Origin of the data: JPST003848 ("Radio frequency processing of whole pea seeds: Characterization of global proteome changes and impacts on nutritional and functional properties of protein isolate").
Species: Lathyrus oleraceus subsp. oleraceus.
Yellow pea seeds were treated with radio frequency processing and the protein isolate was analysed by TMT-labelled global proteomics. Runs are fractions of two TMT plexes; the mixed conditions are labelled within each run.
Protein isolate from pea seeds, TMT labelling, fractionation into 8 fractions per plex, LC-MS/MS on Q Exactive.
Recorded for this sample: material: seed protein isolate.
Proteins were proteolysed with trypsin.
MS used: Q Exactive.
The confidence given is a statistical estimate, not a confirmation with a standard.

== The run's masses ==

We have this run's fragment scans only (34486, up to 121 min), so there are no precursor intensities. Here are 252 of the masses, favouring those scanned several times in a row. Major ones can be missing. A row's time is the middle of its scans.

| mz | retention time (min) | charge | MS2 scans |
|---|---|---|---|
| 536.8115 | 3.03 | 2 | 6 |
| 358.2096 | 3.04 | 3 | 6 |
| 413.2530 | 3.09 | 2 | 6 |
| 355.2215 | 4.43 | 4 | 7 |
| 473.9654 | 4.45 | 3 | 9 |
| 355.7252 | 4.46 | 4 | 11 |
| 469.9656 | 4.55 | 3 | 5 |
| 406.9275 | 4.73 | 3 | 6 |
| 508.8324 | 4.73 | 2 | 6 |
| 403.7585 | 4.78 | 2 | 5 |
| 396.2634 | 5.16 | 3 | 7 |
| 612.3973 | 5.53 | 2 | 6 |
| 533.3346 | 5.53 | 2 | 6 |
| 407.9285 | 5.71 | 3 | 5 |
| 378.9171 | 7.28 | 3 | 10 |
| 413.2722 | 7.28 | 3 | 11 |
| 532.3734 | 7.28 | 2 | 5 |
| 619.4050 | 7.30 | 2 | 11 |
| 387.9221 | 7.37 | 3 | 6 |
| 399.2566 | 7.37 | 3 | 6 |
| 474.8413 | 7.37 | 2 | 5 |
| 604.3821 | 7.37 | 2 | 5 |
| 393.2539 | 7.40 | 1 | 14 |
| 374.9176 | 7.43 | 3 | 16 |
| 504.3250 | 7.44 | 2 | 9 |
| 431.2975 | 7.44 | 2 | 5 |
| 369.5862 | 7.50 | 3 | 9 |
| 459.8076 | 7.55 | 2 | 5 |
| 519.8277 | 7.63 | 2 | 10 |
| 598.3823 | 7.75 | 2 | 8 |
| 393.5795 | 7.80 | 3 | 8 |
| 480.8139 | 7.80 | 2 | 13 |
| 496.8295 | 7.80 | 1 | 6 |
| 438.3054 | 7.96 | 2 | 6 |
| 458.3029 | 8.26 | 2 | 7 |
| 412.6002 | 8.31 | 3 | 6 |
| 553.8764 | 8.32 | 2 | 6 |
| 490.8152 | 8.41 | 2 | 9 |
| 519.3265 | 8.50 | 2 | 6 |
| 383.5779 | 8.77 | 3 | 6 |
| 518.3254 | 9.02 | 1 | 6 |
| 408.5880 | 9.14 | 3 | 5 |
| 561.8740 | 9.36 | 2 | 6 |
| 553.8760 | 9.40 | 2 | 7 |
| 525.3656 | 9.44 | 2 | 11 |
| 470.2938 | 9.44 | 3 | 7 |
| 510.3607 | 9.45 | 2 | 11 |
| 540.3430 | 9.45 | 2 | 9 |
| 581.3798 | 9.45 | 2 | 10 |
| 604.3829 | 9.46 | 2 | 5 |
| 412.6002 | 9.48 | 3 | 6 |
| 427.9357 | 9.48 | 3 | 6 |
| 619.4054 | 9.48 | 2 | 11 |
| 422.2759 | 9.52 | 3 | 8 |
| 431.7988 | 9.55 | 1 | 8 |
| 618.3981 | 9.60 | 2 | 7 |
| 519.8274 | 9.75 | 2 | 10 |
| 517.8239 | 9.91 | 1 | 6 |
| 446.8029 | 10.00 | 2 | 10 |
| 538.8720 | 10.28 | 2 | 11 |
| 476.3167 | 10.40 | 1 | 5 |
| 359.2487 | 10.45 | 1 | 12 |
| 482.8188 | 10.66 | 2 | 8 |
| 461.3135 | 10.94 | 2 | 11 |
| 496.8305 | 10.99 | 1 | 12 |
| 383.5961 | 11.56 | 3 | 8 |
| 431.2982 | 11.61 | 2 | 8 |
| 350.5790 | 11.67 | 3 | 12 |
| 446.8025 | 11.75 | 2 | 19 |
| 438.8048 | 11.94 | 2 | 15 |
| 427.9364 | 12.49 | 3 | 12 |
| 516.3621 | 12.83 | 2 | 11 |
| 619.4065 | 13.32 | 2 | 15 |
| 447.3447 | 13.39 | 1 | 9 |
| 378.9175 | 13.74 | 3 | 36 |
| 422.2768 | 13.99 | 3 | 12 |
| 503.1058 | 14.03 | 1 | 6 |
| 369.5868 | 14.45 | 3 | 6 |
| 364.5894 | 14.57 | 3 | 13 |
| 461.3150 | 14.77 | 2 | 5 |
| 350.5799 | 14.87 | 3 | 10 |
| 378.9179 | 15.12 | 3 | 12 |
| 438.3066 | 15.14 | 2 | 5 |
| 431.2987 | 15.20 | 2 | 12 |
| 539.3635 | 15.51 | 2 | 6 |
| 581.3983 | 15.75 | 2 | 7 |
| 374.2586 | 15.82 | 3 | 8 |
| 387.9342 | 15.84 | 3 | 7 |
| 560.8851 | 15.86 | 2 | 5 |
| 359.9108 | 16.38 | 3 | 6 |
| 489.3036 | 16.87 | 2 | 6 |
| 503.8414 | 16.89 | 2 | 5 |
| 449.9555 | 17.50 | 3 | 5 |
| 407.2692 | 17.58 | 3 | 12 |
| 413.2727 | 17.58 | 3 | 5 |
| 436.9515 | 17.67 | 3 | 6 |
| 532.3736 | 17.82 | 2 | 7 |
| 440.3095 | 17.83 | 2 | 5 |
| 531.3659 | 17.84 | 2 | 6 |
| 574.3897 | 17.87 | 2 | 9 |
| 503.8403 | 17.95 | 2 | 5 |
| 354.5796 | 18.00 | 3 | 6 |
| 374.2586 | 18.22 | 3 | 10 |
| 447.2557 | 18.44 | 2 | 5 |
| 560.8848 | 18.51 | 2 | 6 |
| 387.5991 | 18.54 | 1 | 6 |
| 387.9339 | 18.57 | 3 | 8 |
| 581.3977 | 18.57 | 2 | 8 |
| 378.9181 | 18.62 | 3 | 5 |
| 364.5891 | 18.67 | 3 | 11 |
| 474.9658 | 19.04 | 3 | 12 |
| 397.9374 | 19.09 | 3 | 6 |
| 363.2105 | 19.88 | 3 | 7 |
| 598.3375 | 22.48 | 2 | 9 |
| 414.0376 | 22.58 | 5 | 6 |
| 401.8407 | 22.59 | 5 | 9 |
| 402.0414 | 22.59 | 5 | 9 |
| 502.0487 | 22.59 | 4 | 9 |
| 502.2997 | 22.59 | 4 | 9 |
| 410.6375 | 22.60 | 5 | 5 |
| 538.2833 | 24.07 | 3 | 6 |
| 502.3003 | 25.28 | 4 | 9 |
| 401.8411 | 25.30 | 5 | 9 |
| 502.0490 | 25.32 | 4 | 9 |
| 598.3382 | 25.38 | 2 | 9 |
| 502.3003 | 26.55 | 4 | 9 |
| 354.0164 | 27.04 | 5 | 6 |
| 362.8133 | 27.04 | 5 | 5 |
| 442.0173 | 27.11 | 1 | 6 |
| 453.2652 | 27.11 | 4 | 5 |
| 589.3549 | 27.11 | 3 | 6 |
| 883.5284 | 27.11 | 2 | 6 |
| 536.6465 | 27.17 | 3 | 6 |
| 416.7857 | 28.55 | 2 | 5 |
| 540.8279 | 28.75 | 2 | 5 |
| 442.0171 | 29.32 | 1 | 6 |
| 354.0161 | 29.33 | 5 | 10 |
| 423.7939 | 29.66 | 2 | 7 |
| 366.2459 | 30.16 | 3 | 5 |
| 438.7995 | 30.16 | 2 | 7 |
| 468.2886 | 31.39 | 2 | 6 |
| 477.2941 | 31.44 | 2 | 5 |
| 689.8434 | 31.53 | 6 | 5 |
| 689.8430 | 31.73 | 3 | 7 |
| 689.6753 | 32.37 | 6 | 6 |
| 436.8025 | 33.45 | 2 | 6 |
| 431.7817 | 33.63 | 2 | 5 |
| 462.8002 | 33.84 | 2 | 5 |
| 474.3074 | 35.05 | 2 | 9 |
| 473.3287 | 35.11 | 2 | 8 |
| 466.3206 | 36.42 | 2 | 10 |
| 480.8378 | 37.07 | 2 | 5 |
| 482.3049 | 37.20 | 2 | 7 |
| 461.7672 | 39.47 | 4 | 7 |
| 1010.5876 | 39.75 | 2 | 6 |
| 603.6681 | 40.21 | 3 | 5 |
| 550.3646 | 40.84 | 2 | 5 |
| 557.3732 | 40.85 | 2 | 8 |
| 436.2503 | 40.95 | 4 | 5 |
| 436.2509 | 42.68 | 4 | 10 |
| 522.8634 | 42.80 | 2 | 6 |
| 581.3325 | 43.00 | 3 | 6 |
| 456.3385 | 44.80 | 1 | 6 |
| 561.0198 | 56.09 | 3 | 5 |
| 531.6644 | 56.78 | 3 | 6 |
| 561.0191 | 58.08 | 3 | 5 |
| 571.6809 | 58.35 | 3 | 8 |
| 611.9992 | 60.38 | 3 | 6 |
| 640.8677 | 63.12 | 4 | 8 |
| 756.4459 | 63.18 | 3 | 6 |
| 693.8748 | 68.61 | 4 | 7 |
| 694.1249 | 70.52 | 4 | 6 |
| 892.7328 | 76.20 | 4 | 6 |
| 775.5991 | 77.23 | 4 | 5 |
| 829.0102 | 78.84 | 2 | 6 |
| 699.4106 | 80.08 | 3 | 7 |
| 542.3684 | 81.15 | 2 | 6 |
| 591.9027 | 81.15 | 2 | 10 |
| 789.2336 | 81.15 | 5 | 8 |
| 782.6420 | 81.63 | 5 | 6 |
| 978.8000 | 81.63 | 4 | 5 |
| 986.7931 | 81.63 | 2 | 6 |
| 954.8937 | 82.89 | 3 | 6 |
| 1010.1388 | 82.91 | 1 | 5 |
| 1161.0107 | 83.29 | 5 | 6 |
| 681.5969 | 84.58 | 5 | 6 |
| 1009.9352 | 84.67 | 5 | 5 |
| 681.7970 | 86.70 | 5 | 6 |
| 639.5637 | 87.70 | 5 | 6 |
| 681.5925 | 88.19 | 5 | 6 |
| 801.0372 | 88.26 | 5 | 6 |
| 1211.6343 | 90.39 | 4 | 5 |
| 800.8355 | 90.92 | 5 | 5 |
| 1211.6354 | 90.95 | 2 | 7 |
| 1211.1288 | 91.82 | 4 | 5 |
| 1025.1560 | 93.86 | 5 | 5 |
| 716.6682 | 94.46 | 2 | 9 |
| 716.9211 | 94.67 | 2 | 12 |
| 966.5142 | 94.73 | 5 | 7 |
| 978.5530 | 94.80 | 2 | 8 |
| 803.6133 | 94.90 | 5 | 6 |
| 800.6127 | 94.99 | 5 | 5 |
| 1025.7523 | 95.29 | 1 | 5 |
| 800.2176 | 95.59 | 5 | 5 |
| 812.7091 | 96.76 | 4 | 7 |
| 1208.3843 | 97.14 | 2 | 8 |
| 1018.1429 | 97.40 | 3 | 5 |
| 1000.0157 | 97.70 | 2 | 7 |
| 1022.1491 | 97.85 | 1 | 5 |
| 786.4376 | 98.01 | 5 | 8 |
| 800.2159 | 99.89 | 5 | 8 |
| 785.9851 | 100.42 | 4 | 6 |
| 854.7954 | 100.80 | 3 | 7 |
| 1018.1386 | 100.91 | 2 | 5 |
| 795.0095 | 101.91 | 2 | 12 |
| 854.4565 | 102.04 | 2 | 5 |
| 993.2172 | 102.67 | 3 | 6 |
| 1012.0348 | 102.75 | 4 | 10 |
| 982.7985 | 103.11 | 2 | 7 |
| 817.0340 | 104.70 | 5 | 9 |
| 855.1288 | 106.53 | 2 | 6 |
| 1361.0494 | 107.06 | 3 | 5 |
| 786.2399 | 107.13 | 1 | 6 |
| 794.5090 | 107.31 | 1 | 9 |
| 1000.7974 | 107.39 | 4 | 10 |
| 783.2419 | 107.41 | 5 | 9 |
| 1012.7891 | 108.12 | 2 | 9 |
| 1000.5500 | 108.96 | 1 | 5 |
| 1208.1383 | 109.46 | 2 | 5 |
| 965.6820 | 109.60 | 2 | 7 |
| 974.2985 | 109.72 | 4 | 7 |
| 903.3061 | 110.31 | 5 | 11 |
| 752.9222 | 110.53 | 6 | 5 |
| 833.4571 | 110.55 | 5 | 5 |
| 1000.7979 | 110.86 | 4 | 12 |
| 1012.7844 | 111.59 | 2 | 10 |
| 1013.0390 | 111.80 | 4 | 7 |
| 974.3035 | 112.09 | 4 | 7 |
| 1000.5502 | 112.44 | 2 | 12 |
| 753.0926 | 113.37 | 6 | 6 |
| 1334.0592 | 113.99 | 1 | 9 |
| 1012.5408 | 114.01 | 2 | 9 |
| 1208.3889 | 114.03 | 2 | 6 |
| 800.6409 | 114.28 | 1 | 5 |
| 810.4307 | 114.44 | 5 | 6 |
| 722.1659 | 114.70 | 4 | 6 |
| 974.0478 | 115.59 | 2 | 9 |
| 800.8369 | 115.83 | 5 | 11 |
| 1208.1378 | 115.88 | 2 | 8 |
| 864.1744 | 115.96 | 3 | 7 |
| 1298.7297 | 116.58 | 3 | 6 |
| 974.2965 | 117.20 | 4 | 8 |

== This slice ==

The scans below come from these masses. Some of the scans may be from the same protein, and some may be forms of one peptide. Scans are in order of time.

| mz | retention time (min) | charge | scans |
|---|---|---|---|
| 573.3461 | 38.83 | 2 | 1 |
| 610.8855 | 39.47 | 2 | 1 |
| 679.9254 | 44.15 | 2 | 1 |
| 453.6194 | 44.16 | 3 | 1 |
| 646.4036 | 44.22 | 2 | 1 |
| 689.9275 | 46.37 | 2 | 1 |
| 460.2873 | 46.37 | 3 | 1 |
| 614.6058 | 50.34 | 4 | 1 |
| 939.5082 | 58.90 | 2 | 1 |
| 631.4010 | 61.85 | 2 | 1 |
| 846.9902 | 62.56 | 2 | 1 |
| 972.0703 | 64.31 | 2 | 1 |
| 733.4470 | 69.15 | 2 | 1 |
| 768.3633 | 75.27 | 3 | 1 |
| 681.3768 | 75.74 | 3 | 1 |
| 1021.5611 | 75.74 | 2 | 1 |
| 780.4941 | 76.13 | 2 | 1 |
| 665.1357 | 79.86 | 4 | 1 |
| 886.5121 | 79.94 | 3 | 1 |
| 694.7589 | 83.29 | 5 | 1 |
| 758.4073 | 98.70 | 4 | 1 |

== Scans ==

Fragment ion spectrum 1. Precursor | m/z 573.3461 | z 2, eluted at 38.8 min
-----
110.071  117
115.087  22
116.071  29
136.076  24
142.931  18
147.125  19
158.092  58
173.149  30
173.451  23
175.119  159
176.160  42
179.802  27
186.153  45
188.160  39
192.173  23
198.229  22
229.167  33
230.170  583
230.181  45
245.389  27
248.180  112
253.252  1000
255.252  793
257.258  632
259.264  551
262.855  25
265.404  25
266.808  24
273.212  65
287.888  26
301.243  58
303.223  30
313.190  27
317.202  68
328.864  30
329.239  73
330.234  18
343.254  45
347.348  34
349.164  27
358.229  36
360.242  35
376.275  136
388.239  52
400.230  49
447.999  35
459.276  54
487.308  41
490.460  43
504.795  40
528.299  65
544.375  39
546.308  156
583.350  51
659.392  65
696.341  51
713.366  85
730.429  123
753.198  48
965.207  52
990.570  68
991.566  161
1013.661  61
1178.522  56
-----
Proposed sequence: [TMT6plex]-SAASLAQLR
Confidence: good, 90%
Source protein: IST1-like protein (KIW84_012604, A0A9D5GWV3)
Fragment ions: 175.12 [y1]; 317.20 [b1]; 388.24 [b2]; 459.28 [b3]; 546.31 [b4]; 659.39 [b5]; 730.43 [b6]; 158.09 [y1-NH3]; 583.35 [y5-NH3]; 528.30 [b4-H2O]; 360.24 [a2]; 230.17 [intact tag]

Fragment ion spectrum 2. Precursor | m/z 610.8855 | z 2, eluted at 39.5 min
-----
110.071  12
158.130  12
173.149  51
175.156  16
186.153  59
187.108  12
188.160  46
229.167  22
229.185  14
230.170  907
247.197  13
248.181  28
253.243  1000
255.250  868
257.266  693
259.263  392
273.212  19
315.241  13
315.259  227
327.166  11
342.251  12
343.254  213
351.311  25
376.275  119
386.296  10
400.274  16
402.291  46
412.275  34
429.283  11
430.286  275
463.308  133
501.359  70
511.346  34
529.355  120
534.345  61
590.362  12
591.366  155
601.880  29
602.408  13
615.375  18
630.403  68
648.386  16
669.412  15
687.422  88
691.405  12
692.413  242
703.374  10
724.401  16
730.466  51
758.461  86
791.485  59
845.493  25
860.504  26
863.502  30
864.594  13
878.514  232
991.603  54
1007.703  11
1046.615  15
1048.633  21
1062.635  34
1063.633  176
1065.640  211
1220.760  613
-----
Proposed sequence: [TMT6plex]-ISVTGASK[TMT6plex]
Confidence: firm, 99%
Source protein: Proteasome subunit beta (KIW84_054048, A0A9D5AE16)
Fragment ions: 376.28 [y1]; 463.31 [y2]; 534.35 [y3]; 591.37 [y4]; 692.41 [y5]; 791.49 [y6]; 878.51 [y7]; 343.25 [b1]; 430.29 [b2]; 529.36 [b3]; 630.40 [b4]; 687.42 [b5]; 758.46 [b6]; 845.49 [b7]; 860.50 [y7-H2O]; 412.28 [b2-H2O]; 511.35 [b3-H2O]; 669.41 [b5-H2O]; 315.26 [a1]; 402.29 [a2]; 501.36 [a3]; 602.41 [a4]; 730.47 [a6]; 601.88 [precursor-H2O^2+]; 1220.76 [precursor]; 230.17 [intact tag]

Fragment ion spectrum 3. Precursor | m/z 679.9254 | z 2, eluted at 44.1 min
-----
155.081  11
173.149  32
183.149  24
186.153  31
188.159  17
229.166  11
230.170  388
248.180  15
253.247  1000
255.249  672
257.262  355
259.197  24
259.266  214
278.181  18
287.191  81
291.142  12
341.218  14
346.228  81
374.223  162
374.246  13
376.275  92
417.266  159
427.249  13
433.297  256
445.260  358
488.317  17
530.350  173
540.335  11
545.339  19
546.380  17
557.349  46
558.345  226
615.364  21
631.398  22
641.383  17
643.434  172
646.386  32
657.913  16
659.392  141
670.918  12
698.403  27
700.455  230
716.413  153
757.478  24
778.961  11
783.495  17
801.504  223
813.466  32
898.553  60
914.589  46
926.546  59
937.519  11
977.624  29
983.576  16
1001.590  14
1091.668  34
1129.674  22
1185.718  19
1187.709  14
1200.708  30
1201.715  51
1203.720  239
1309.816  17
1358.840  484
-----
Proposed sequence: [TMT6plex]-GSAITGPIGK[TMT6plex]
Confidence: firm, 99%
Source protein: 60S ribosomal protein L23A (KIW84_031938, A0A9D4W3X7)
Fragment ions: 376.28 [y1]; 433.30 [y2]; 546.38 [y3]; 643.43 [y4]; 700.46 [y5]; 801.50 [y6]; 914.59 [y7]; 287.19 [b1]; 374.22 [b2]; 445.26 [b3]; 558.35 [b4]; 659.39 [b5]; 716.41 [b6]; 813.47 [b7]; 926.55 [b8]; 983.58 [b9]; 783.50 [y6-H2O]; 427.25 [b3-H2O]; 540.34 [b4-H2O]; 641.38 [b5-H2O]; 698.40 [b6-H2O]; 259.20 [a1]; 346.23 [a2]; 417.27 [a3]; 530.35 [a4]; 631.40 [a5]; 898.55 [a8]; 670.92 [precursor-H2O^2+]; 1358.84 [precursor]; 230.17 [intact tag]

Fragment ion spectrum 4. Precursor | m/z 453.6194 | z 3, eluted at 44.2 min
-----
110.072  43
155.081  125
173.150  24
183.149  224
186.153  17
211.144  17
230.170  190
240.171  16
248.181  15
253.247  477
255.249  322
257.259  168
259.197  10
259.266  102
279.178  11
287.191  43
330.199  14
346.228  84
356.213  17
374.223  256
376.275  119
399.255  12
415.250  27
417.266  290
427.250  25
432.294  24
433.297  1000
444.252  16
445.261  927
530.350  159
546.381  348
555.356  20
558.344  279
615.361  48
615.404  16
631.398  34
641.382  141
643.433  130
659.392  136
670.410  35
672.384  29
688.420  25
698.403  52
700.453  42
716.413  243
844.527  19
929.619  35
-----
The same neutral mass as scan 3, in a different charge state and at about the same time. The peaks in common include scan 3's b4, b5, b6, y1, y2, y3, y4 and y5.
Proposed sequence: [TMT6plex]-GSAITGPIGK[TMT6plex]
Confidence: firm, 99%
Source protein: 60S ribosomal protein L23A (KIW84_031938, A0A9D4W3X7)
Fragment ions: 376.28 [y1]; 433.30 [y2]; 546.38 [y3]; 643.43 [y4]; 700.45 [y5]; 287.19 [b1]; 374.22 [b2]; 445.26 [b3]; 558.34 [b4]; 659.39 [b5]; 716.41 [b6]; 356.21 [b2-H2O]; 427.25 [b3-H2O]; 641.38 [b5-H2O]; 698.40 [b6-H2O]; 259.20 [a1]; 346.23 [a2]; 417.27 [a3]; 530.35 [a4]; 631.40 [a5]; 688.42 [a6]; 155.08 [internal GP]; 183.15 [internal PI-CO]; 211.14 [internal PI]; 230.17 [intact tag]

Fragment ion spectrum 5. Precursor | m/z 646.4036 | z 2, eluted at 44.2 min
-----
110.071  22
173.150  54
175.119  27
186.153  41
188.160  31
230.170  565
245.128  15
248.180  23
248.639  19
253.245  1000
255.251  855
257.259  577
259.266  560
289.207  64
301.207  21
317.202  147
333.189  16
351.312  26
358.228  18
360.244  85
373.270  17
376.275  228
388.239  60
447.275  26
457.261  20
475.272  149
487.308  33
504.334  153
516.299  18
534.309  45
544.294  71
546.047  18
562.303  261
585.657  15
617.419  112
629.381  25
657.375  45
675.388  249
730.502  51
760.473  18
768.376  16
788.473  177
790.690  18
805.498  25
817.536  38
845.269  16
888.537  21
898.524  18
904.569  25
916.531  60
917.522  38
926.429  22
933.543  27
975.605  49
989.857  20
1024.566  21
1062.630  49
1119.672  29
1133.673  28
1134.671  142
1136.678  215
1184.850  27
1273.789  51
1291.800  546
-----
Proposed sequence: [TMT6plex]-SASSLLQK[TMT6plex]
Confidence: firm, 99%
Source protein: Uncharacterized protein (KIW84_041558, A0A9D4XBU1)
Fragment ions: 376.28 [y1]; 504.33 [y2]; 617.42 [y3]; 730.50 [y4]; 817.54 [y5]; 904.57 [y6]; 975.61 [y7]; 317.20 [b1]; 388.24 [b2]; 475.27 [b3]; 562.30 [b4]; 675.39 [b5]; 788.47 [b6]; 916.53 [b7]; 487.31 [y2-NH3]; 457.26 [b3-H2O]; 544.29 [b4-H2O]; 657.38 [b5-H2O]; 898.52 [b7-H2O]; 289.21 [a1]; 360.24 [a2]; 447.28 [a3]; 534.31 [a4]; 760.47 [a6]; 888.54 [a7]; 1291.80 [precursor]; 230.17 [intact tag]

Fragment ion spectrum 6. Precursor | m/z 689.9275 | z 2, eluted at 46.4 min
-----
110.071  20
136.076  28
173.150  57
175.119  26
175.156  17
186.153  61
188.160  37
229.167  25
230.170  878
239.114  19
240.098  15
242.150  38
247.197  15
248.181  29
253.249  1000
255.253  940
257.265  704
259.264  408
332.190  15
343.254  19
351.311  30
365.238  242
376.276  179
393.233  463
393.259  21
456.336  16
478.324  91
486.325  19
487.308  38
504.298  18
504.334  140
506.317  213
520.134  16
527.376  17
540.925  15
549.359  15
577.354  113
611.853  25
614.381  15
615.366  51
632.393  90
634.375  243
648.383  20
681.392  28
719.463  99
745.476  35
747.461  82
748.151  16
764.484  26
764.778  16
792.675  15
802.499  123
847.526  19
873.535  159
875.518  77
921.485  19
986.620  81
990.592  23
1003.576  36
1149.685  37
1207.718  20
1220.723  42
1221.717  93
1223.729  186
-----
Proposed sequence: [TMT6plex]-YIAGLQQK[TMT6plex]
Confidence: firm, 99%
Source protein: Proteasome subunit alpha type (KIW84_043071, A0A9D5AU69)
Fragment ions: 376.28 [y1]; 504.33 [y2]; 632.39 [y3]; 745.48 [y4]; 802.50 [y5]; 873.54 [y6]; 986.62 [y7]; 393.23 [b1]; 506.32 [b2]; 577.35 [b3]; 634.38 [b4]; 747.46 [b5]; 875.52 [b6]; 1003.58 [b7]; 486.33 [y2-H2O]; 487.31 [y2-NH3]; 614.38 [y3-H2O]; 615.37 [y3-NH3]; 365.24 [a1]; 478.32 [a2]; 549.36 [a3]; 719.46 [a5]; 847.53 [a6]; 242.15 [internal IAG]; 136.08 [imm Y]; 230.17 [intact tag]

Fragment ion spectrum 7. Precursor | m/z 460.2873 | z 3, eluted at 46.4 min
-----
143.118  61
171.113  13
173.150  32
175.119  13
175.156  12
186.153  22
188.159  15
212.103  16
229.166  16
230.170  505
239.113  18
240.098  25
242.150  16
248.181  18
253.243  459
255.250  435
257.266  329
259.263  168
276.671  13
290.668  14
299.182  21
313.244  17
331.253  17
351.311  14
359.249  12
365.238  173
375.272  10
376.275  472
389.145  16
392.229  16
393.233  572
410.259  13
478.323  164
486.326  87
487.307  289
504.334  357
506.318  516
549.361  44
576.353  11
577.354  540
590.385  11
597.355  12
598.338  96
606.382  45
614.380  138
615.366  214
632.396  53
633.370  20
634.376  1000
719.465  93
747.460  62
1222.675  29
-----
Same neutral mass as scan 6, at another charge and at about the same time. Shared peaks include scan 6's b1, b2, b3, b4, b5, y1, y2 and y3.
Proposed sequence: [TMT6plex]-YIAGLQQK[TMT6plex]
Confidence: firm, 99%
Source protein: Proteasome subunit alpha type (KIW84_043071, A0A9D5AU69)
Fragment ions: 376.28 [y1]; 504.33 [y2]; 632.40 [y3]; 393.23 [b1]; 506.32 [b2]; 577.35 [b3]; 634.38 [b4]; 747.46 [b5]; 359.25 [y1-NH3]; 486.33 [y2-H2O]; 487.31 [y2-NH3]; 614.38 [y3-H2O]; 615.37 [y3-NH3]; 365.24 [a1]; 478.32 [a2]; 549.36 [a3]; 606.38 [a4]; 719.47 [a5]; 143.12 [internal GL-CO]; 171.11 [internal GL]; 242.15 [internal LQ]; 230.17 [intact tag]

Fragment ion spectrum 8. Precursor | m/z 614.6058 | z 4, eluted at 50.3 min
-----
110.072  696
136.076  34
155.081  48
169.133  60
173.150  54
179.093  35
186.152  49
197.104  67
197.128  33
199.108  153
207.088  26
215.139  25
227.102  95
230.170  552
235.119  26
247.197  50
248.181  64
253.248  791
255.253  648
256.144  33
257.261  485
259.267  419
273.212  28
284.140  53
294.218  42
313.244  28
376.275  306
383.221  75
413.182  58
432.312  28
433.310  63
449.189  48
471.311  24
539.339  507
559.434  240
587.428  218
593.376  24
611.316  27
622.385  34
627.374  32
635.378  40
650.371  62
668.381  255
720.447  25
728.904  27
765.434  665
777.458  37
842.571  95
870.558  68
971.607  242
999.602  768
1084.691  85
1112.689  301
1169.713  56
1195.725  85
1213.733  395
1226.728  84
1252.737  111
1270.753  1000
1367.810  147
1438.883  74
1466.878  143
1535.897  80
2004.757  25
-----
Proposed sequence: [TMT6plex]-K[TMT6plex]PWEITGPVSHPEYK[TMT6plex]
Confidence: firm, 99%
Source protein: Uncharacterized protein (KIW84_041558, A0A9D4XBU1)
Fragment ions: 376.28 [y1]; 539.34 [y2]; 668.38 [y3]; 765.43 [y4]; 383.22 [y4^2+]; 728.90 [y11^2+]; 587.43 [b1]; 294.22 [b1^2+]; 870.56 [b3]; 999.60 [b4]; 1112.69 [b5]; 1213.73 [b6]; 1270.75 [b7]; 1367.81 [b8]; 1466.88 [b9]; 777.46 [b10^2+]; 650.37 [y3-H2O]; 1195.73 [b6-H2O]; 1252.74 [b7-H2O]; 627.37 [b7-NH3^2+]; 1535.90 [b10-H2O]; 559.43 [a1]; 842.57 [a3]; 971.61 [a4]; 1084.69 [a5]; 1438.88 [a9]; 155.08 [internal GP]; 169.13 [internal PV-CO]; 197.13 [internal PV]; 199.11 [internal PE-CO]; 215.14 [internal IT]; 227.10 [internal PE]; 235.12 [internal HP]; 256.14 [internal PW-CO]; 284.14 [internal PW]; 413.18 [internal PWE]; 110.07 [imm H]; 136.08 [imm Y]; 230.17 [intact tag]

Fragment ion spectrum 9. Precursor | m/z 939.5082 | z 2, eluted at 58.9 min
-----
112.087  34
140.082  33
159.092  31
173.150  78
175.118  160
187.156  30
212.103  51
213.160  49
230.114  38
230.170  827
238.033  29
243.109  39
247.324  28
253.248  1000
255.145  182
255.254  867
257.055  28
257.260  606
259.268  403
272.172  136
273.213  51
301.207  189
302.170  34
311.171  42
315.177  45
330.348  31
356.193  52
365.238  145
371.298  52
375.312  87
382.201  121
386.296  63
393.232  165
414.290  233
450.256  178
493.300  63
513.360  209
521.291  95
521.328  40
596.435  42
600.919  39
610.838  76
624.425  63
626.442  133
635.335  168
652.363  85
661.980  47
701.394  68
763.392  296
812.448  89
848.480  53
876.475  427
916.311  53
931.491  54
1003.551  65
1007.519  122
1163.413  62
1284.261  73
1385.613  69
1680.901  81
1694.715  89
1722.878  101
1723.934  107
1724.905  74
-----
Proposed sequence: [TMT6plex]-YGANQLMAVGATVTPR
Confidence: firm, 99%
Source protein: Sts14 protein (KIW84_042744, A0A9D4XGC1)
Fragment ions: 175.12 [y1]; 272.17 [y2]; 701.39 [y7]; 393.23 [b1]; 450.26 [b2]; 521.29 [b3]; 635.34 [b4]; 763.39 [b5]; 876.48 [b6]; 1007.52 [b7]; 255.15 [y2-NH3]; 356.19 [y3-NH3]; 365.24 [a1]; 493.30 [a3]; 848.48 [a6]; 212.10 [internal GAT-H2O]; 230.11 [internal GAT]; 243.11 [internal GAN]; 302.17 [internal TVT]; 112.09 [imm R-NH3]; 230.17 [intact tag]

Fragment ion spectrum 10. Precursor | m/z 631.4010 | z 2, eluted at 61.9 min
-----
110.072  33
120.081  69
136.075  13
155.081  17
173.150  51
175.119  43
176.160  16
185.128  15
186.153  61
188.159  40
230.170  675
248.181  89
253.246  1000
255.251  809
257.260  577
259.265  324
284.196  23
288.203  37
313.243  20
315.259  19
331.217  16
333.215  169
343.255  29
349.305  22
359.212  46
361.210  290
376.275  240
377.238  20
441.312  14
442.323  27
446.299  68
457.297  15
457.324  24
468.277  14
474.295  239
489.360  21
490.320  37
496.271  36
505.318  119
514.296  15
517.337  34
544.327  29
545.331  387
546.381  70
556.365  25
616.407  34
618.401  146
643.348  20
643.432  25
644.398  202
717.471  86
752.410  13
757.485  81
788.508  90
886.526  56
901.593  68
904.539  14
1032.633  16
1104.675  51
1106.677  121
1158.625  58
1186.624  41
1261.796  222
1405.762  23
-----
Proposed sequence: [TMT6plex]-MLAVLEK[TMT6plex]
Confidence: firm, 99%
Source protein: 5-methyltetrahydropteroyltriglutamate--homocysteine S-methyltransferase (KIW84_032937, A0A068LJH6)
Fragment ions: 376.28 [y1]; 505.32 [y2]; 618.40 [y3]; 717.47 [y4]; 788.51 [y5]; 901.59 [y6]; 361.21 [b1]; 474.30 [b2]; 545.33 [b3]; 644.40 [b4]; 757.49 [b5]; 886.53 [b6]; 333.22 [a1]; 446.30 [a2]; 517.34 [a3]; 616.41 [a4]; 1261.80 [precursor]; 284.20 [internal LAV]; 230.17 [intact tag]

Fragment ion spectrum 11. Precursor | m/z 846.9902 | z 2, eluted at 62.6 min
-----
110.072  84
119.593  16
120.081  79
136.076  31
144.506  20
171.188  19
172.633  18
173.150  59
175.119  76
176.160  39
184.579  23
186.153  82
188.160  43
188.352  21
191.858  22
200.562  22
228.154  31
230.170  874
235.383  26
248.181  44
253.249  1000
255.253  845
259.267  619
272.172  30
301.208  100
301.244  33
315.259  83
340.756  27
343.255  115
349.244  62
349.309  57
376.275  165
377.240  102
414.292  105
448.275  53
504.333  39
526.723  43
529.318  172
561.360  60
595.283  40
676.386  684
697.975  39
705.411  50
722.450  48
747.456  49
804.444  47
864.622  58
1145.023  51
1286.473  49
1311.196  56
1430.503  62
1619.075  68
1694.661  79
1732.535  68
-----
Proposed sequence: [TMT6plex]-LADFGAAISGANK[TMT6plex]
Confidence: firm, 99%
Source protein: Lon protease homolog, mitochondrial (KIW84_064132, A0A9D4WDI7)
Fragment ions: 376.28 [y1]; 561.36 [y3]; 705.41 [y5]; 343.26 [b1]; 414.29 [b2]; 529.32 [b3]; 676.39 [b4]; 804.44 [b6]; 315.26 [a1]; 120.08 [imm F]; 230.17 [intact tag]

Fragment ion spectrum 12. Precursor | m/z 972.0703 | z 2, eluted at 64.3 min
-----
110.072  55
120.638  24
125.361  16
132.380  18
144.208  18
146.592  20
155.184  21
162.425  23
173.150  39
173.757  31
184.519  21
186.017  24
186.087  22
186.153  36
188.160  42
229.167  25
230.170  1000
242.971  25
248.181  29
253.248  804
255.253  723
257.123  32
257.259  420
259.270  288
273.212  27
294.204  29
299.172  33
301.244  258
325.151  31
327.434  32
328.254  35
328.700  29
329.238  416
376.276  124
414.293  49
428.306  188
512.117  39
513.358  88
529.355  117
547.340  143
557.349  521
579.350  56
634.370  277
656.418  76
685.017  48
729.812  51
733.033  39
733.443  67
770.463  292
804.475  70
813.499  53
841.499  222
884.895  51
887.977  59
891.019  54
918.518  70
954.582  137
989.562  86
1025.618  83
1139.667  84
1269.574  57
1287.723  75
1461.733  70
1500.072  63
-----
Proposed sequence: [TMT6plex]-VVEVNALANAVSGNK[TMT6plex]
Confidence: firm, 99%
Source protein: a variant or close relative of 5-methyltetrahydropteroyltriglutamate--homocysteine S-methyltransferase (KIW84_032937, A0A068LJH6)
Fragment ions: 376.28 [y1]; 547.34 [y3]; 634.37 [y4]; 733.44 [y5]; 804.48 [y6]; 918.52 [y7]; 989.56 [y8]; 1287.72 [y11]; 329.24 [b1]; 428.31 [b2]; 557.35 [b3]; 656.42 [b4]; 770.46 [b5]; 841.50 [b6]; 954.58 [b7]; 1025.62 [b8]; 1139.67 [b9]; 301.24 [a1]; 529.36 [a3]; 813.50 [a6]; 186.09 [internal NA]; 257.12 [internal ANA]; 299.17 [internal NAL]; 230.17 [intact tag]

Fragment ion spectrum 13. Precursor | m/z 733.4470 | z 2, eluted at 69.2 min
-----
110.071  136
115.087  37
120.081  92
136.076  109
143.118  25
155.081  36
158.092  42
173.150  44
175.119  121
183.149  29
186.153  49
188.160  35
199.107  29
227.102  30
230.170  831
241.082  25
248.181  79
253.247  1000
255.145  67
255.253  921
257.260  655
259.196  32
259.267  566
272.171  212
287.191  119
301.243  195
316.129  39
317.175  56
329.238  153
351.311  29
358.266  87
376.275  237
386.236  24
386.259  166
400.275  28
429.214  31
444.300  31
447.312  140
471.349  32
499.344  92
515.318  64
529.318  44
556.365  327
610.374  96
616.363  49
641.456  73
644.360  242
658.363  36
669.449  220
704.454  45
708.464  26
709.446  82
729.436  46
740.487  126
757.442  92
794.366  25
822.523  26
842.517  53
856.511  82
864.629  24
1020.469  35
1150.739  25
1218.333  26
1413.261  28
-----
Proposed sequence: [TMT6plex]-VWEIVYAK[TMT6plex]
Confidence: firm, 99%
Source protein: Transducin beta-like protein 2 (KIW84_033831, A0A9D4XWY0)
Fragment ions: 376.28 [y1]; 447.31 [y2]; 610.37 [y3]; 709.45 [y4]; 822.52 [y5]; 329.24 [b1]; 515.32 [b2]; 644.36 [b3]; 757.44 [b4]; 856.51 [b5]; 358.27 [y1-H2O]; 301.24 [a1]; 616.36 [a3]; 136.08 [imm Y]; 230.17 [intact tag]

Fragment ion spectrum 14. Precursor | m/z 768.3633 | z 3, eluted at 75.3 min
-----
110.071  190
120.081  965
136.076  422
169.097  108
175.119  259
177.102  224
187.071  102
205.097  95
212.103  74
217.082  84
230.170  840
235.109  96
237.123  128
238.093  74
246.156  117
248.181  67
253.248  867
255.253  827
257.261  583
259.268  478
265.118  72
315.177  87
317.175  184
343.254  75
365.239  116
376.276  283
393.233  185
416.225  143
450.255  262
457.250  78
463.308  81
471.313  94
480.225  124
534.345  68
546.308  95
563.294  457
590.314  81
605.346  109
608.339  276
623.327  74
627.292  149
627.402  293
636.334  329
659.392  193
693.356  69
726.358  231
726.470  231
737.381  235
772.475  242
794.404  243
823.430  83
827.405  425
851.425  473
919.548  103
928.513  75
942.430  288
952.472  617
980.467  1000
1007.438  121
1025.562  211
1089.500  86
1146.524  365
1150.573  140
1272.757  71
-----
Proposed sequence: [TMT6plex]-YGWTGGEIGFDTYFSM[Oxidation]AR
Confidence: firm, 99%
Source protein: 5-methyltetrahydropteroyltriglutamate--homocysteine S-methyltransferase (KIW84_032937, A0A068LJH6)
Fragment ions: 175.12 [y1]; 246.16 [y2]; 480.23 [y4]; 627.29 [y5]; 393.23 [b1]; 450.26 [b2]; 636.33 [b3]; 737.38 [b4]; 794.40 [b5]; 851.43 [b6]; 980.47 [b7]; 1150.57 [b9]; 416.23 [y4-CH4SO]; 563.29 [y5-CH4SO]; 726.36 [y6-CH4SO]; 827.41 [y7-CH4SO]; 942.43 [y8-CH4SO]; 1089.50 [y9-CH4SO]; 1146.52 [y10-CH4SO]; 365.24 [a1]; 608.34 [a3]; 823.43 [a6]; 952.47 [a7]; 120.08 [imm F]; 136.08 [imm Y]; 230.17 [intact tag]
Likely also present: [TMT6plex]-IQVGVFSATM[Oxidation]PPEALEITR, 3+, precursor 768.76. Ions: 471.31 [b2]; 627.40 [b4]; 726.47 [b5]; 928.51 [y8]; 1025.56 [y9]

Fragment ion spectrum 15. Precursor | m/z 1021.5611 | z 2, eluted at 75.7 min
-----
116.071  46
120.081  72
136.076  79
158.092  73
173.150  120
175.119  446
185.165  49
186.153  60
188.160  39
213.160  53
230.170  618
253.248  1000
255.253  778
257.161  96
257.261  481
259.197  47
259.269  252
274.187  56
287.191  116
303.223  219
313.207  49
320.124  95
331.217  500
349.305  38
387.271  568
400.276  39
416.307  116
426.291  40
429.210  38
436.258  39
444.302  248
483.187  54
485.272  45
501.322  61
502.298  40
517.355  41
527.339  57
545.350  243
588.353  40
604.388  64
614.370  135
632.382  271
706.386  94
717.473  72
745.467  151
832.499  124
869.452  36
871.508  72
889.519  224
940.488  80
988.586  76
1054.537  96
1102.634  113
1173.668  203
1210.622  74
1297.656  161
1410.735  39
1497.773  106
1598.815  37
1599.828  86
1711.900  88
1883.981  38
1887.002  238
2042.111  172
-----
Proposed sequence: [TMT6plex]-TLTSLSGVNAYGFDLVR
Confidence: firm, 99%
Source protein: 5-methyltetrahydropteroyltriglutamate--homocysteine S-methyltransferase (KIW84_032937, A0A068LJH6)
Fragment ions: 175.12 [y1]; 274.19 [y2]; 387.27 [y3]; 502.30 [y4]; 706.39 [y6]; 869.45 [y7]; 940.49 [y8]; 1054.54 [y9]; 1210.62 [y11]; 1297.66 [y12]; 1410.74 [y13]; 1497.77 [y14]; 1598.82 [y15]; 1711.90 [y16]; 331.22 [b1]; 444.30 [b2]; 545.35 [b3]; 632.38 [b4]; 745.47 [b5]; 832.50 [b6]; 889.52 [b7]; 988.59 [b8]; 1102.63 [b9]; 1173.67 [b10]; 158.09 [y1-NH3]; 257.16 [y2-NH3]; 485.27 [y4-NH3]; 426.29 [b2-H2O]; 527.34 [b3-H2O]; 614.37 [b4-H2O]; 871.51 [b7-H2O]; 303.22 [a1]; 416.31 [a2]; 517.36 [a3]; 604.39 [a4]; 717.47 [a5]; 2042.11 [precursor]; 185.17 [internal LV-CO]; 213.16 [internal LV]; 320.12 [internal GFD]; 483.19 [internal YGFD]; 120.08 [imm F]; 136.08 [imm Y]; 230.17 [intact tag]

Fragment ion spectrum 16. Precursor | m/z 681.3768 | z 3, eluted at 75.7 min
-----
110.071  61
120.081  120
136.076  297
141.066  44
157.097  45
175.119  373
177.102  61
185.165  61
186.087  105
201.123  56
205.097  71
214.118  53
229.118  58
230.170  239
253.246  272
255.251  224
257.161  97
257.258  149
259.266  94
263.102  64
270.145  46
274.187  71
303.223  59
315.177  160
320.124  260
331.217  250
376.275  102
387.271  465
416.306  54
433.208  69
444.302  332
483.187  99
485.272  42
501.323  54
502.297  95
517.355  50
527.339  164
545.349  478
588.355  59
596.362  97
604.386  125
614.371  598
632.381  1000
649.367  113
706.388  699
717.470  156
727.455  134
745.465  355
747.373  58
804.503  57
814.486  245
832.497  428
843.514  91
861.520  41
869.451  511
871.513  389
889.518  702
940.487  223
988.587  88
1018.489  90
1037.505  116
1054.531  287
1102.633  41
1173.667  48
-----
The same neutral mass as scan 15, in a different charge state and at about the same time. The peaks in common include scan 15's y1, y2, y3, y4, y6, y7, y8 and y9.
Proposed sequence: [TMT6plex]-TLTSLSGVNAYGFDLVR
Confidence: firm, 99%
Source protein: 5-methyltetrahydropteroyltriglutamate--homocysteine S-methyltransferase (KIW84_032937, A0A068LJH6)
Fragment ions: 175.12 [y1]; 274.19 [y2]; 387.27 [y3]; 502.30 [y4]; 649.37 [y5]; 706.39 [y6]; 869.45 [y7]; 940.49 [y8]; 1054.53 [y9]; 331.22 [b1]; 444.30 [b2]; 545.35 [b3]; 632.38 [b4]; 745.47 [b5]; 832.50 [b6]; 889.52 [b7]; 988.59 [b8]; 1102.63 [b9]; 1173.67 [b10]; 257.16 [y2-NH3]; 485.27 [y4-NH3]; 1037.51 [y9-NH3]; 527.34 [b3-H2O]; 614.37 [b4-H2O]; 727.46 [b5-H2O]; 814.49 [b6-H2O]; 871.51 [b7-H2O]; 303.22 [a1]; 416.31 [a2]; 517.36 [a3]; 604.39 [a4]; 717.47 [a5]; 804.50 [a6]; 861.52 [a7]; 157.10 [internal GV]; 177.10 [internal GF-CO]; 186.09 [internal NA]; 201.12 [internal SL]; 205.10 [internal GF]; 214.12 [internal VN]; 229.12 [internal DL]; 263.10 [internal FD]; 320.12 [internal GFD]; 433.21 [internal GFDL]; 483.19 [internal YGFD]; 120.08 [imm F]; 136.08 [imm Y]; 230.17 [intact tag]

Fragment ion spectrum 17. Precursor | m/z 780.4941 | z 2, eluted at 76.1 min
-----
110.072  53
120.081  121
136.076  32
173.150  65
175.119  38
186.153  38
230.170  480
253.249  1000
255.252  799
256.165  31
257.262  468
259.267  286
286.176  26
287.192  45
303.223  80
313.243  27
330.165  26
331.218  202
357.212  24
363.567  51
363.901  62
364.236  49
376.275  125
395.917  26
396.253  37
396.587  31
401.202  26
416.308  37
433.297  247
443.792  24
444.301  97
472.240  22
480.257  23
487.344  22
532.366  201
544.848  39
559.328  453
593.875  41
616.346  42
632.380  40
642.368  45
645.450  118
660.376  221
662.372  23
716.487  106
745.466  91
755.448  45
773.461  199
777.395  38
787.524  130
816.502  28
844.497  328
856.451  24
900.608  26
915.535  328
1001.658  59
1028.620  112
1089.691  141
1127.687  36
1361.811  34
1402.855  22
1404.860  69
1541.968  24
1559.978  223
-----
Proposed sequence: [TMT6plex]-TLDTLAAIVGK[TMT6plex]
Confidence: firm, 99%
Source protein: 5-methyltetrahydropteroyltriglutamate--homocysteine S-methyltransferase (KIW84_032937, A0A068LJH6)
Fragment ions: 376.28 [y1]; 433.30 [y2]; 532.37 [y3]; 645.45 [y4]; 716.49 [y5]; 787.52 [y6]; 900.61 [y7]; 1001.66 [y8]; 331.22 [b1]; 444.30 [b2]; 559.33 [b3]; 660.38 [b4]; 773.46 [b5]; 844.50 [b6]; 915.54 [b7]; 1028.62 [b8]; 1127.69 [b9]; 642.37 [b4-H2O]; 755.45 [b5-H2O]; 303.22 [a1]; 416.31 [a2]; 632.38 [a4]; 745.47 [a5]; 816.50 [a6]; 1559.98 [precursor]; 256.17 [internal LAA]; 286.18 [internal TLA]; 330.17 [internal LDT]; 357.21 [internal TLAA]; 401.20 [internal DTLA]; 230.17 [intact tag]

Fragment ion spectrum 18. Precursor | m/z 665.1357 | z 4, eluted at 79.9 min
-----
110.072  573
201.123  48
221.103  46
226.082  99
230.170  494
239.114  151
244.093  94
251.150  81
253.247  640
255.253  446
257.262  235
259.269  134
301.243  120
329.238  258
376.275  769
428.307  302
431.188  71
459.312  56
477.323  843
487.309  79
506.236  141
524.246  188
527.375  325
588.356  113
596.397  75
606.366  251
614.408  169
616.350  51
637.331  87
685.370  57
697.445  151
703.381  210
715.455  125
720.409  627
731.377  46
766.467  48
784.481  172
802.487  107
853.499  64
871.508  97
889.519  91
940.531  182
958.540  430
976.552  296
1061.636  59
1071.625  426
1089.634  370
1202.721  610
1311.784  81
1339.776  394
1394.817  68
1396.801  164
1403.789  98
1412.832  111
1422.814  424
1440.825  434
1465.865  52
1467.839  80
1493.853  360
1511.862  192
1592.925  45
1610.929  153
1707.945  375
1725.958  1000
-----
Proposed sequence: [TMT6plex]-VVVSTSSSLLHTAVDLVNETK[TMT6plex]
Confidence: firm, 99%
Source protein: 5-methyltetrahydropteroyltriglutamate--homocysteine S-methyltransferase (KIW84_032937, A0A068LJH6)
Fragment ions: 376.28 [y1]; 477.32 [y2]; 606.37 [y3]; 720.41 [y4]; 329.24 [b1]; 428.31 [b2]; 527.38 [b3]; 614.41 [b4]; 715.46 [b5]; 802.49 [b6]; 889.52 [b7]; 976.55 [b8]; 1089.63 [b9]; 1202.72 [b10]; 1339.78 [b11]; 1440.83 [b12]; 1511.86 [b13]; 1610.93 [b14]; 1725.96 [b15]; 459.31 [y2-H2O]; 588.36 [y3-H2O]; 703.38 [y4-NH3]; 596.40 [b4-H2O]; 697.45 [b5-H2O]; 784.48 [b6-H2O]; 871.51 [b7-H2O]; 958.54 [b8-H2O]; 1071.63 [b9-H2O]; 1422.81 [b12-H2O]; 1493.85 [b13-H2O]; 1592.93 [b14-H2O]; 1707.95 [b15-H2O]; 301.24 [a1]; 1061.64 [a9]; 1311.78 [a11]; 1412.83 [a12]; 201.12 [internal SL]; 221.10 [internal HT-H2O]; 226.08 [internal NE-H2O]; 239.11 [internal HT]; 244.09 [internal NE]; 251.15 [internal LH]; 110.07 [imm H]; 230.17 [intact tag]

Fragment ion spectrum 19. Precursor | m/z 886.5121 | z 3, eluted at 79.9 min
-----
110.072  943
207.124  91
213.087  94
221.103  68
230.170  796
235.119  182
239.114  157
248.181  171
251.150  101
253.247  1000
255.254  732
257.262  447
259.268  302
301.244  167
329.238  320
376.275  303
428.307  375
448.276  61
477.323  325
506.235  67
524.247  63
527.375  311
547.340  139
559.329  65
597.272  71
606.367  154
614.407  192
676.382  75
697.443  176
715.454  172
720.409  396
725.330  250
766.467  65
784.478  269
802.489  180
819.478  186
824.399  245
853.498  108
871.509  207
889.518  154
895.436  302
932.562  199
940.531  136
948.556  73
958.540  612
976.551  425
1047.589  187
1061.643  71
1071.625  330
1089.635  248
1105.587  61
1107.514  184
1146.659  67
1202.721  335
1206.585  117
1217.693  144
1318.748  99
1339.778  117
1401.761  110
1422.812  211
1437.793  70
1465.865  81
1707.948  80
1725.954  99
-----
The same neutral mass as scan 18, in a different charge state and at about the same time. Shared peaks include that scan's b9, b10, b11, b15, y1, y2, y3 and y4.
Proposed sequence: [TMT6plex]-VVVSTSSSLLHTAVDLVNETK[TMT6plex]
Confidence: firm, 99%
Source protein: 5-methyltetrahydropteroyltriglutamate--homocysteine S-methyltransferase (KIW84_032937, A0A068LJH6)
Fragment ions: 376.28 [y1]; 477.32 [y2]; 606.37 [y3]; 720.41 [y4]; 819.48 [y5]; 932.56 [y6]; 1047.59 [y7]; 1146.66 [y8]; 1217.69 [y9]; 1318.75 [y10]; 329.24 [b1]; 428.31 [b2]; 527.38 [b3]; 614.41 [b4]; 715.45 [b5]; 802.49 [b6]; 889.52 [b7]; 976.55 [b8]; 1089.64 [b9]; 1202.72 [b10]; 1339.78 [b11]; 1725.95 [b15]; 1437.79 [y11-H2O]; 697.44 [b5-H2O]; 784.48 [b6-H2O]; 871.51 [b7-H2O]; 958.54 [b8-H2O]; 1071.63 [b9-H2O]; 1422.81 [b12-H2O]; 1707.95 [b15-H2O]; 301.24 [a1]; 948.56 [a8]; 1061.64 [a9]; 221.10 [internal HT-H2O]; 239.11 [internal HT]; 251.15 [internal LH]; 110.07 [imm H]; 230.17 [intact tag]

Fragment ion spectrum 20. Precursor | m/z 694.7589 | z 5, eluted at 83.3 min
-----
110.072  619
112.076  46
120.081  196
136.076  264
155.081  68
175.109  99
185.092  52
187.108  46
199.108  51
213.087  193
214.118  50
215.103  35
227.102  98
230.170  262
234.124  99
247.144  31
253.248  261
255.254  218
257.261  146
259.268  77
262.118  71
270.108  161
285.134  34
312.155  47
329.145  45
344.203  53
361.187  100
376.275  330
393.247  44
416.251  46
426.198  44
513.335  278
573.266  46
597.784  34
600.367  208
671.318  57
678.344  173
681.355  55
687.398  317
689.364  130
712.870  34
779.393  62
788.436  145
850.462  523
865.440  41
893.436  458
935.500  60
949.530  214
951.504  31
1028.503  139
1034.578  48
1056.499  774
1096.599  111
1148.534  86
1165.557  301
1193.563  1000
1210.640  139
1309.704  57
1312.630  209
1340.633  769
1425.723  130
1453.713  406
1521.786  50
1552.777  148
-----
Proposed sequence: [TMT6plex]-WFDTNYHFIVPELGPDVNFVYSSHK[TMT6plex]
Confidence: firm, 99%
Source protein: 5-methyltetrahydropteroyltriglutamate--homocysteine S-methyltransferase (KIW84_032937, A0A068LJH6)
Fragment ions: 376.28 [y1]; 513.34 [y2]; 600.37 [y3]; 687.40 [y4]; 344.20 [y4^2+]; 850.46 [y5]; 949.53 [y6]; 1096.60 [y7]; 1210.64 [y8]; 1309.70 [y9]; 712.87 [y10^2+]; 1521.79 [y11]; 416.25 [b1]; 678.34 [b3]; 779.39 [b4]; 893.44 [b5]; 1056.50 [b6]; 1193.56 [b7]; 1340.63 [b8]; 1453.71 [b9]; 1552.78 [b10]; 865.44 [a5]; 1028.50 [a6]; 1165.56 [a7]; 1312.63 [a8]; 1425.72 [a9]; 155.08 [internal GP]; 185.09 [internal PD-CO]; 187.11 [internal DV-CO]; 199.11 [internal PE-CO]; 213.09 [internal PD]; 214.12 [internal VN]; 215.10 [internal DV]; 227.10 [internal PE]; 234.12 [internal NF-CO]; 247.14 [internal FV]; 262.12 [internal NF]; 270.11 [internal GPD]; 285.13 [internal HF]; 312.16 [internal PDV]; 329.15 [internal DVN]; 361.19 [internal VNF]; 426.20 [internal PDVN]; 573.27 [internal PDVNF]; 110.07 [imm H]; 120.08 [imm F]; 136.08 [imm Y]; 230.17 [intact tag]

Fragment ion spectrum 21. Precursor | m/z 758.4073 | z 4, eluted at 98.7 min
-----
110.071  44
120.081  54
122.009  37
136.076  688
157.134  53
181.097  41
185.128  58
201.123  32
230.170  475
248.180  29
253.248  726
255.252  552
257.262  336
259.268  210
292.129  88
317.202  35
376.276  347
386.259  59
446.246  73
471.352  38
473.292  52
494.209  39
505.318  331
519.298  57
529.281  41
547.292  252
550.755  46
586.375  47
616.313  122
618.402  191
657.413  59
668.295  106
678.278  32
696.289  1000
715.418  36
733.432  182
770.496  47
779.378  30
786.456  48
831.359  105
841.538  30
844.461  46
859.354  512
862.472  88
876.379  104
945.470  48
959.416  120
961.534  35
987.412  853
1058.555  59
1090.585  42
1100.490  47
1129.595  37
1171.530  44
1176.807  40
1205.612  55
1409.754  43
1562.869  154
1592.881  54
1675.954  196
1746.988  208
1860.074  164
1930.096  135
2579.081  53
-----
Proposed sequence: [+229.1629]-SETC[+45.9877]YQIALAIK[+229.1629]DEVEDLEK[+229.1629]
Confidence: good, 90%
Source protein: 5-methyltetrahydropteroyltriglutamate--homocysteine S-methyltransferase (KIW84_032937, A0A068LJH6)
Fragment ions: 376.28 [y1]; 505.32 [y2]; 618.40 [y3]; 733.43 [y4]; 862.47 [y5]; 961.53 [y6]; 1090.59 [y7]; 1205.61 [y8]; 1562.87 [y9]; 1675.95 [y10]; 1746.99 [y11]; 1860.07 [y12]; 317.20 [b1]; 446.25 [b2]; 547.29 [b3]; 696.29 [b4]; 859.35 [b5]; 987.41 [b6]; 1100.49 [b7]; 1171.53 [b8]; 715.42 [y4-H2O]; 844.46 [y5-H2O]; 529.28 [b3-H2O]; 678.28 [b4-H2O]; 519.30 [a3]; 668.30 [a4]; 831.36 [a5]; 959.42 [a6]; 157.13 [internal IA-CO]; 185.13 [internal IA]; 292.13 [internal YQ]; 471.35 [internal IK[+229.1629]]; 473.29 [internal K[+229.1629]D]; 586.38 [internal IK[+229.1629]D]; 657.41 [internal AIK[+229.1629]D]; 136.08 [imm Y]; 230.17 [intact tag]

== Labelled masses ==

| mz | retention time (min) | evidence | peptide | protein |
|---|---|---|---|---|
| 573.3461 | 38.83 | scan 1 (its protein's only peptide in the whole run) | [TMT6plex]-SAASLAQLR | IST1-like protein (A0A9D5GWV3) (rests on one peptide) |
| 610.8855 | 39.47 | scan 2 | [TMT6plex]-ISVTGASK[TMT6plex] | Proteasome subunit beta (A0A9D5AE16) |
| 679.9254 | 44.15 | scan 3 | [TMT6plex]-GSAITGPIGK[TMT6plex] | 60S ribosomal protein L23A (A0A9D4W3X7) |
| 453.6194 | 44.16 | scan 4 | [TMT6plex]-GSAITGPIGK[TMT6plex] | 60S ribosomal protein L23A (A0A9D4W3X7) |
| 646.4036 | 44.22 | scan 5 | [TMT6plex]-SASSLLQK[TMT6plex] | Uncharacterized protein (A0A9D4XBU1) |
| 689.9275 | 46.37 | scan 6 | [TMT6plex]-YIAGLQQK[TMT6plex] | Proteasome subunit alpha type (A0A9D5AU69) |
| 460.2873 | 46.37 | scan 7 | [TMT6plex]-YIAGLQQK[TMT6plex] | Proteasome subunit alpha type (A0A9D5AU69) |
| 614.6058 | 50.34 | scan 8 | [TMT6plex]-K[TMT6plex]PWEITGPVSHPEYK[TMT6plex] | Uncharacterized protein (A0A9D4XBU1) |
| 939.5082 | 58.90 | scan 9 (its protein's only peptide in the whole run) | [TMT6plex]-YGANQLMAVGATVTPR | Sts14 protein (A0A9D4XGC1) (rests on one peptide) |
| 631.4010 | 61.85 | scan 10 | [TMT6plex]-MLAVLEK[TMT6plex] | 5-methyltetrahydropteroyltriglutamate--homocysteine S-methyltransferase (A0A068LJH6) |
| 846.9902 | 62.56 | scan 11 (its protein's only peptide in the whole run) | [TMT6plex]-LADFGAAISGANK[TMT6plex] | Lon protease homolog, mitochondrial (A0A9D4WDI7) (rests on one peptide) |
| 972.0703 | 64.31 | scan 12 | [TMT6plex]-VVEVNALANAVSGNK[TMT6plex] | a variant or close relative of 5-methyltetrahydropteroyltriglutamate--homocysteine S-methyltransferase (A0A068LJH6) |
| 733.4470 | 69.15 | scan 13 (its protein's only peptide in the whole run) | [TMT6plex]-VWEIVYAK[TMT6plex] | Transducin beta-like protein 2 (A0A9D4XWY0) (rests on one peptide) |
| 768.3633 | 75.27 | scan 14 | [TMT6plex]-YGWTGGEIGFDTYFSM[Oxidation]AR | 5-methyltetrahydropteroyltriglutamate--homocysteine S-methyltransferase (A0A068LJH6) |
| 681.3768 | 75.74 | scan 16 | [TMT6plex]-TLTSLSGVNAYGFDLVR | 5-methyltetrahydropteroyltriglutamate--homocysteine S-methyltransferase (A0A068LJH6) |
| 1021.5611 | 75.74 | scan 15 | [TMT6plex]-TLTSLSGVNAYGFDLVR | 5-methyltetrahydropteroyltriglutamate--homocysteine S-methyltransferase (A0A068LJH6) |
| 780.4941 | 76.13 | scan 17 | [TMT6plex]-TLDTLAAIVGK[TMT6plex] | 5-methyltetrahydropteroyltriglutamate--homocysteine S-methyltransferase (A0A068LJH6) |
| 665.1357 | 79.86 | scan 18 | [TMT6plex]-VVVSTSSSLLHTAVDLVNETK[TMT6plex] | 5-methyltetrahydropteroyltriglutamate--homocysteine S-methyltransferase (A0A068LJH6) |
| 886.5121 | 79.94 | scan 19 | [TMT6plex]-VVVSTSSSLLHTAVDLVNETK[TMT6plex] | 5-methyltetrahydropteroyltriglutamate--homocysteine S-methyltransferase (A0A068LJH6) |
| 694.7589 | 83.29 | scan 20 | [TMT6plex]-WFDTNYHFIVPELGPDVNFVYSSHK[TMT6plex] | 5-methyltetrahydropteroyltriglutamate--homocysteine S-methyltransferase (A0A068LJH6) |
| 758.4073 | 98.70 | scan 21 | [+229.1629]-SETC[+45.9877]YQIALAIK[+229.1629]DEVEDLEK[+229.1629] | 5-methyltetrahydropteroyltriglutamate--homocysteine S-methyltransferase (A0A068LJH6) |

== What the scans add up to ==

- Scans 5 and 8: 2 peptides of Uncharacterized protein (KIW84_041558, A0A9D4XBU1). These scans cover residues 4-11 and 18-32 of its 126 residues.
- Scans 10, 12, 14, 15, 16, 17, 18, 19, 20 and 21: 8 peptides of 5-methyltetrahydropteroyltriglutamate--homocysteine S-methyltransferase (KIW84_032937, A0A068LJH6) or of its close relatives.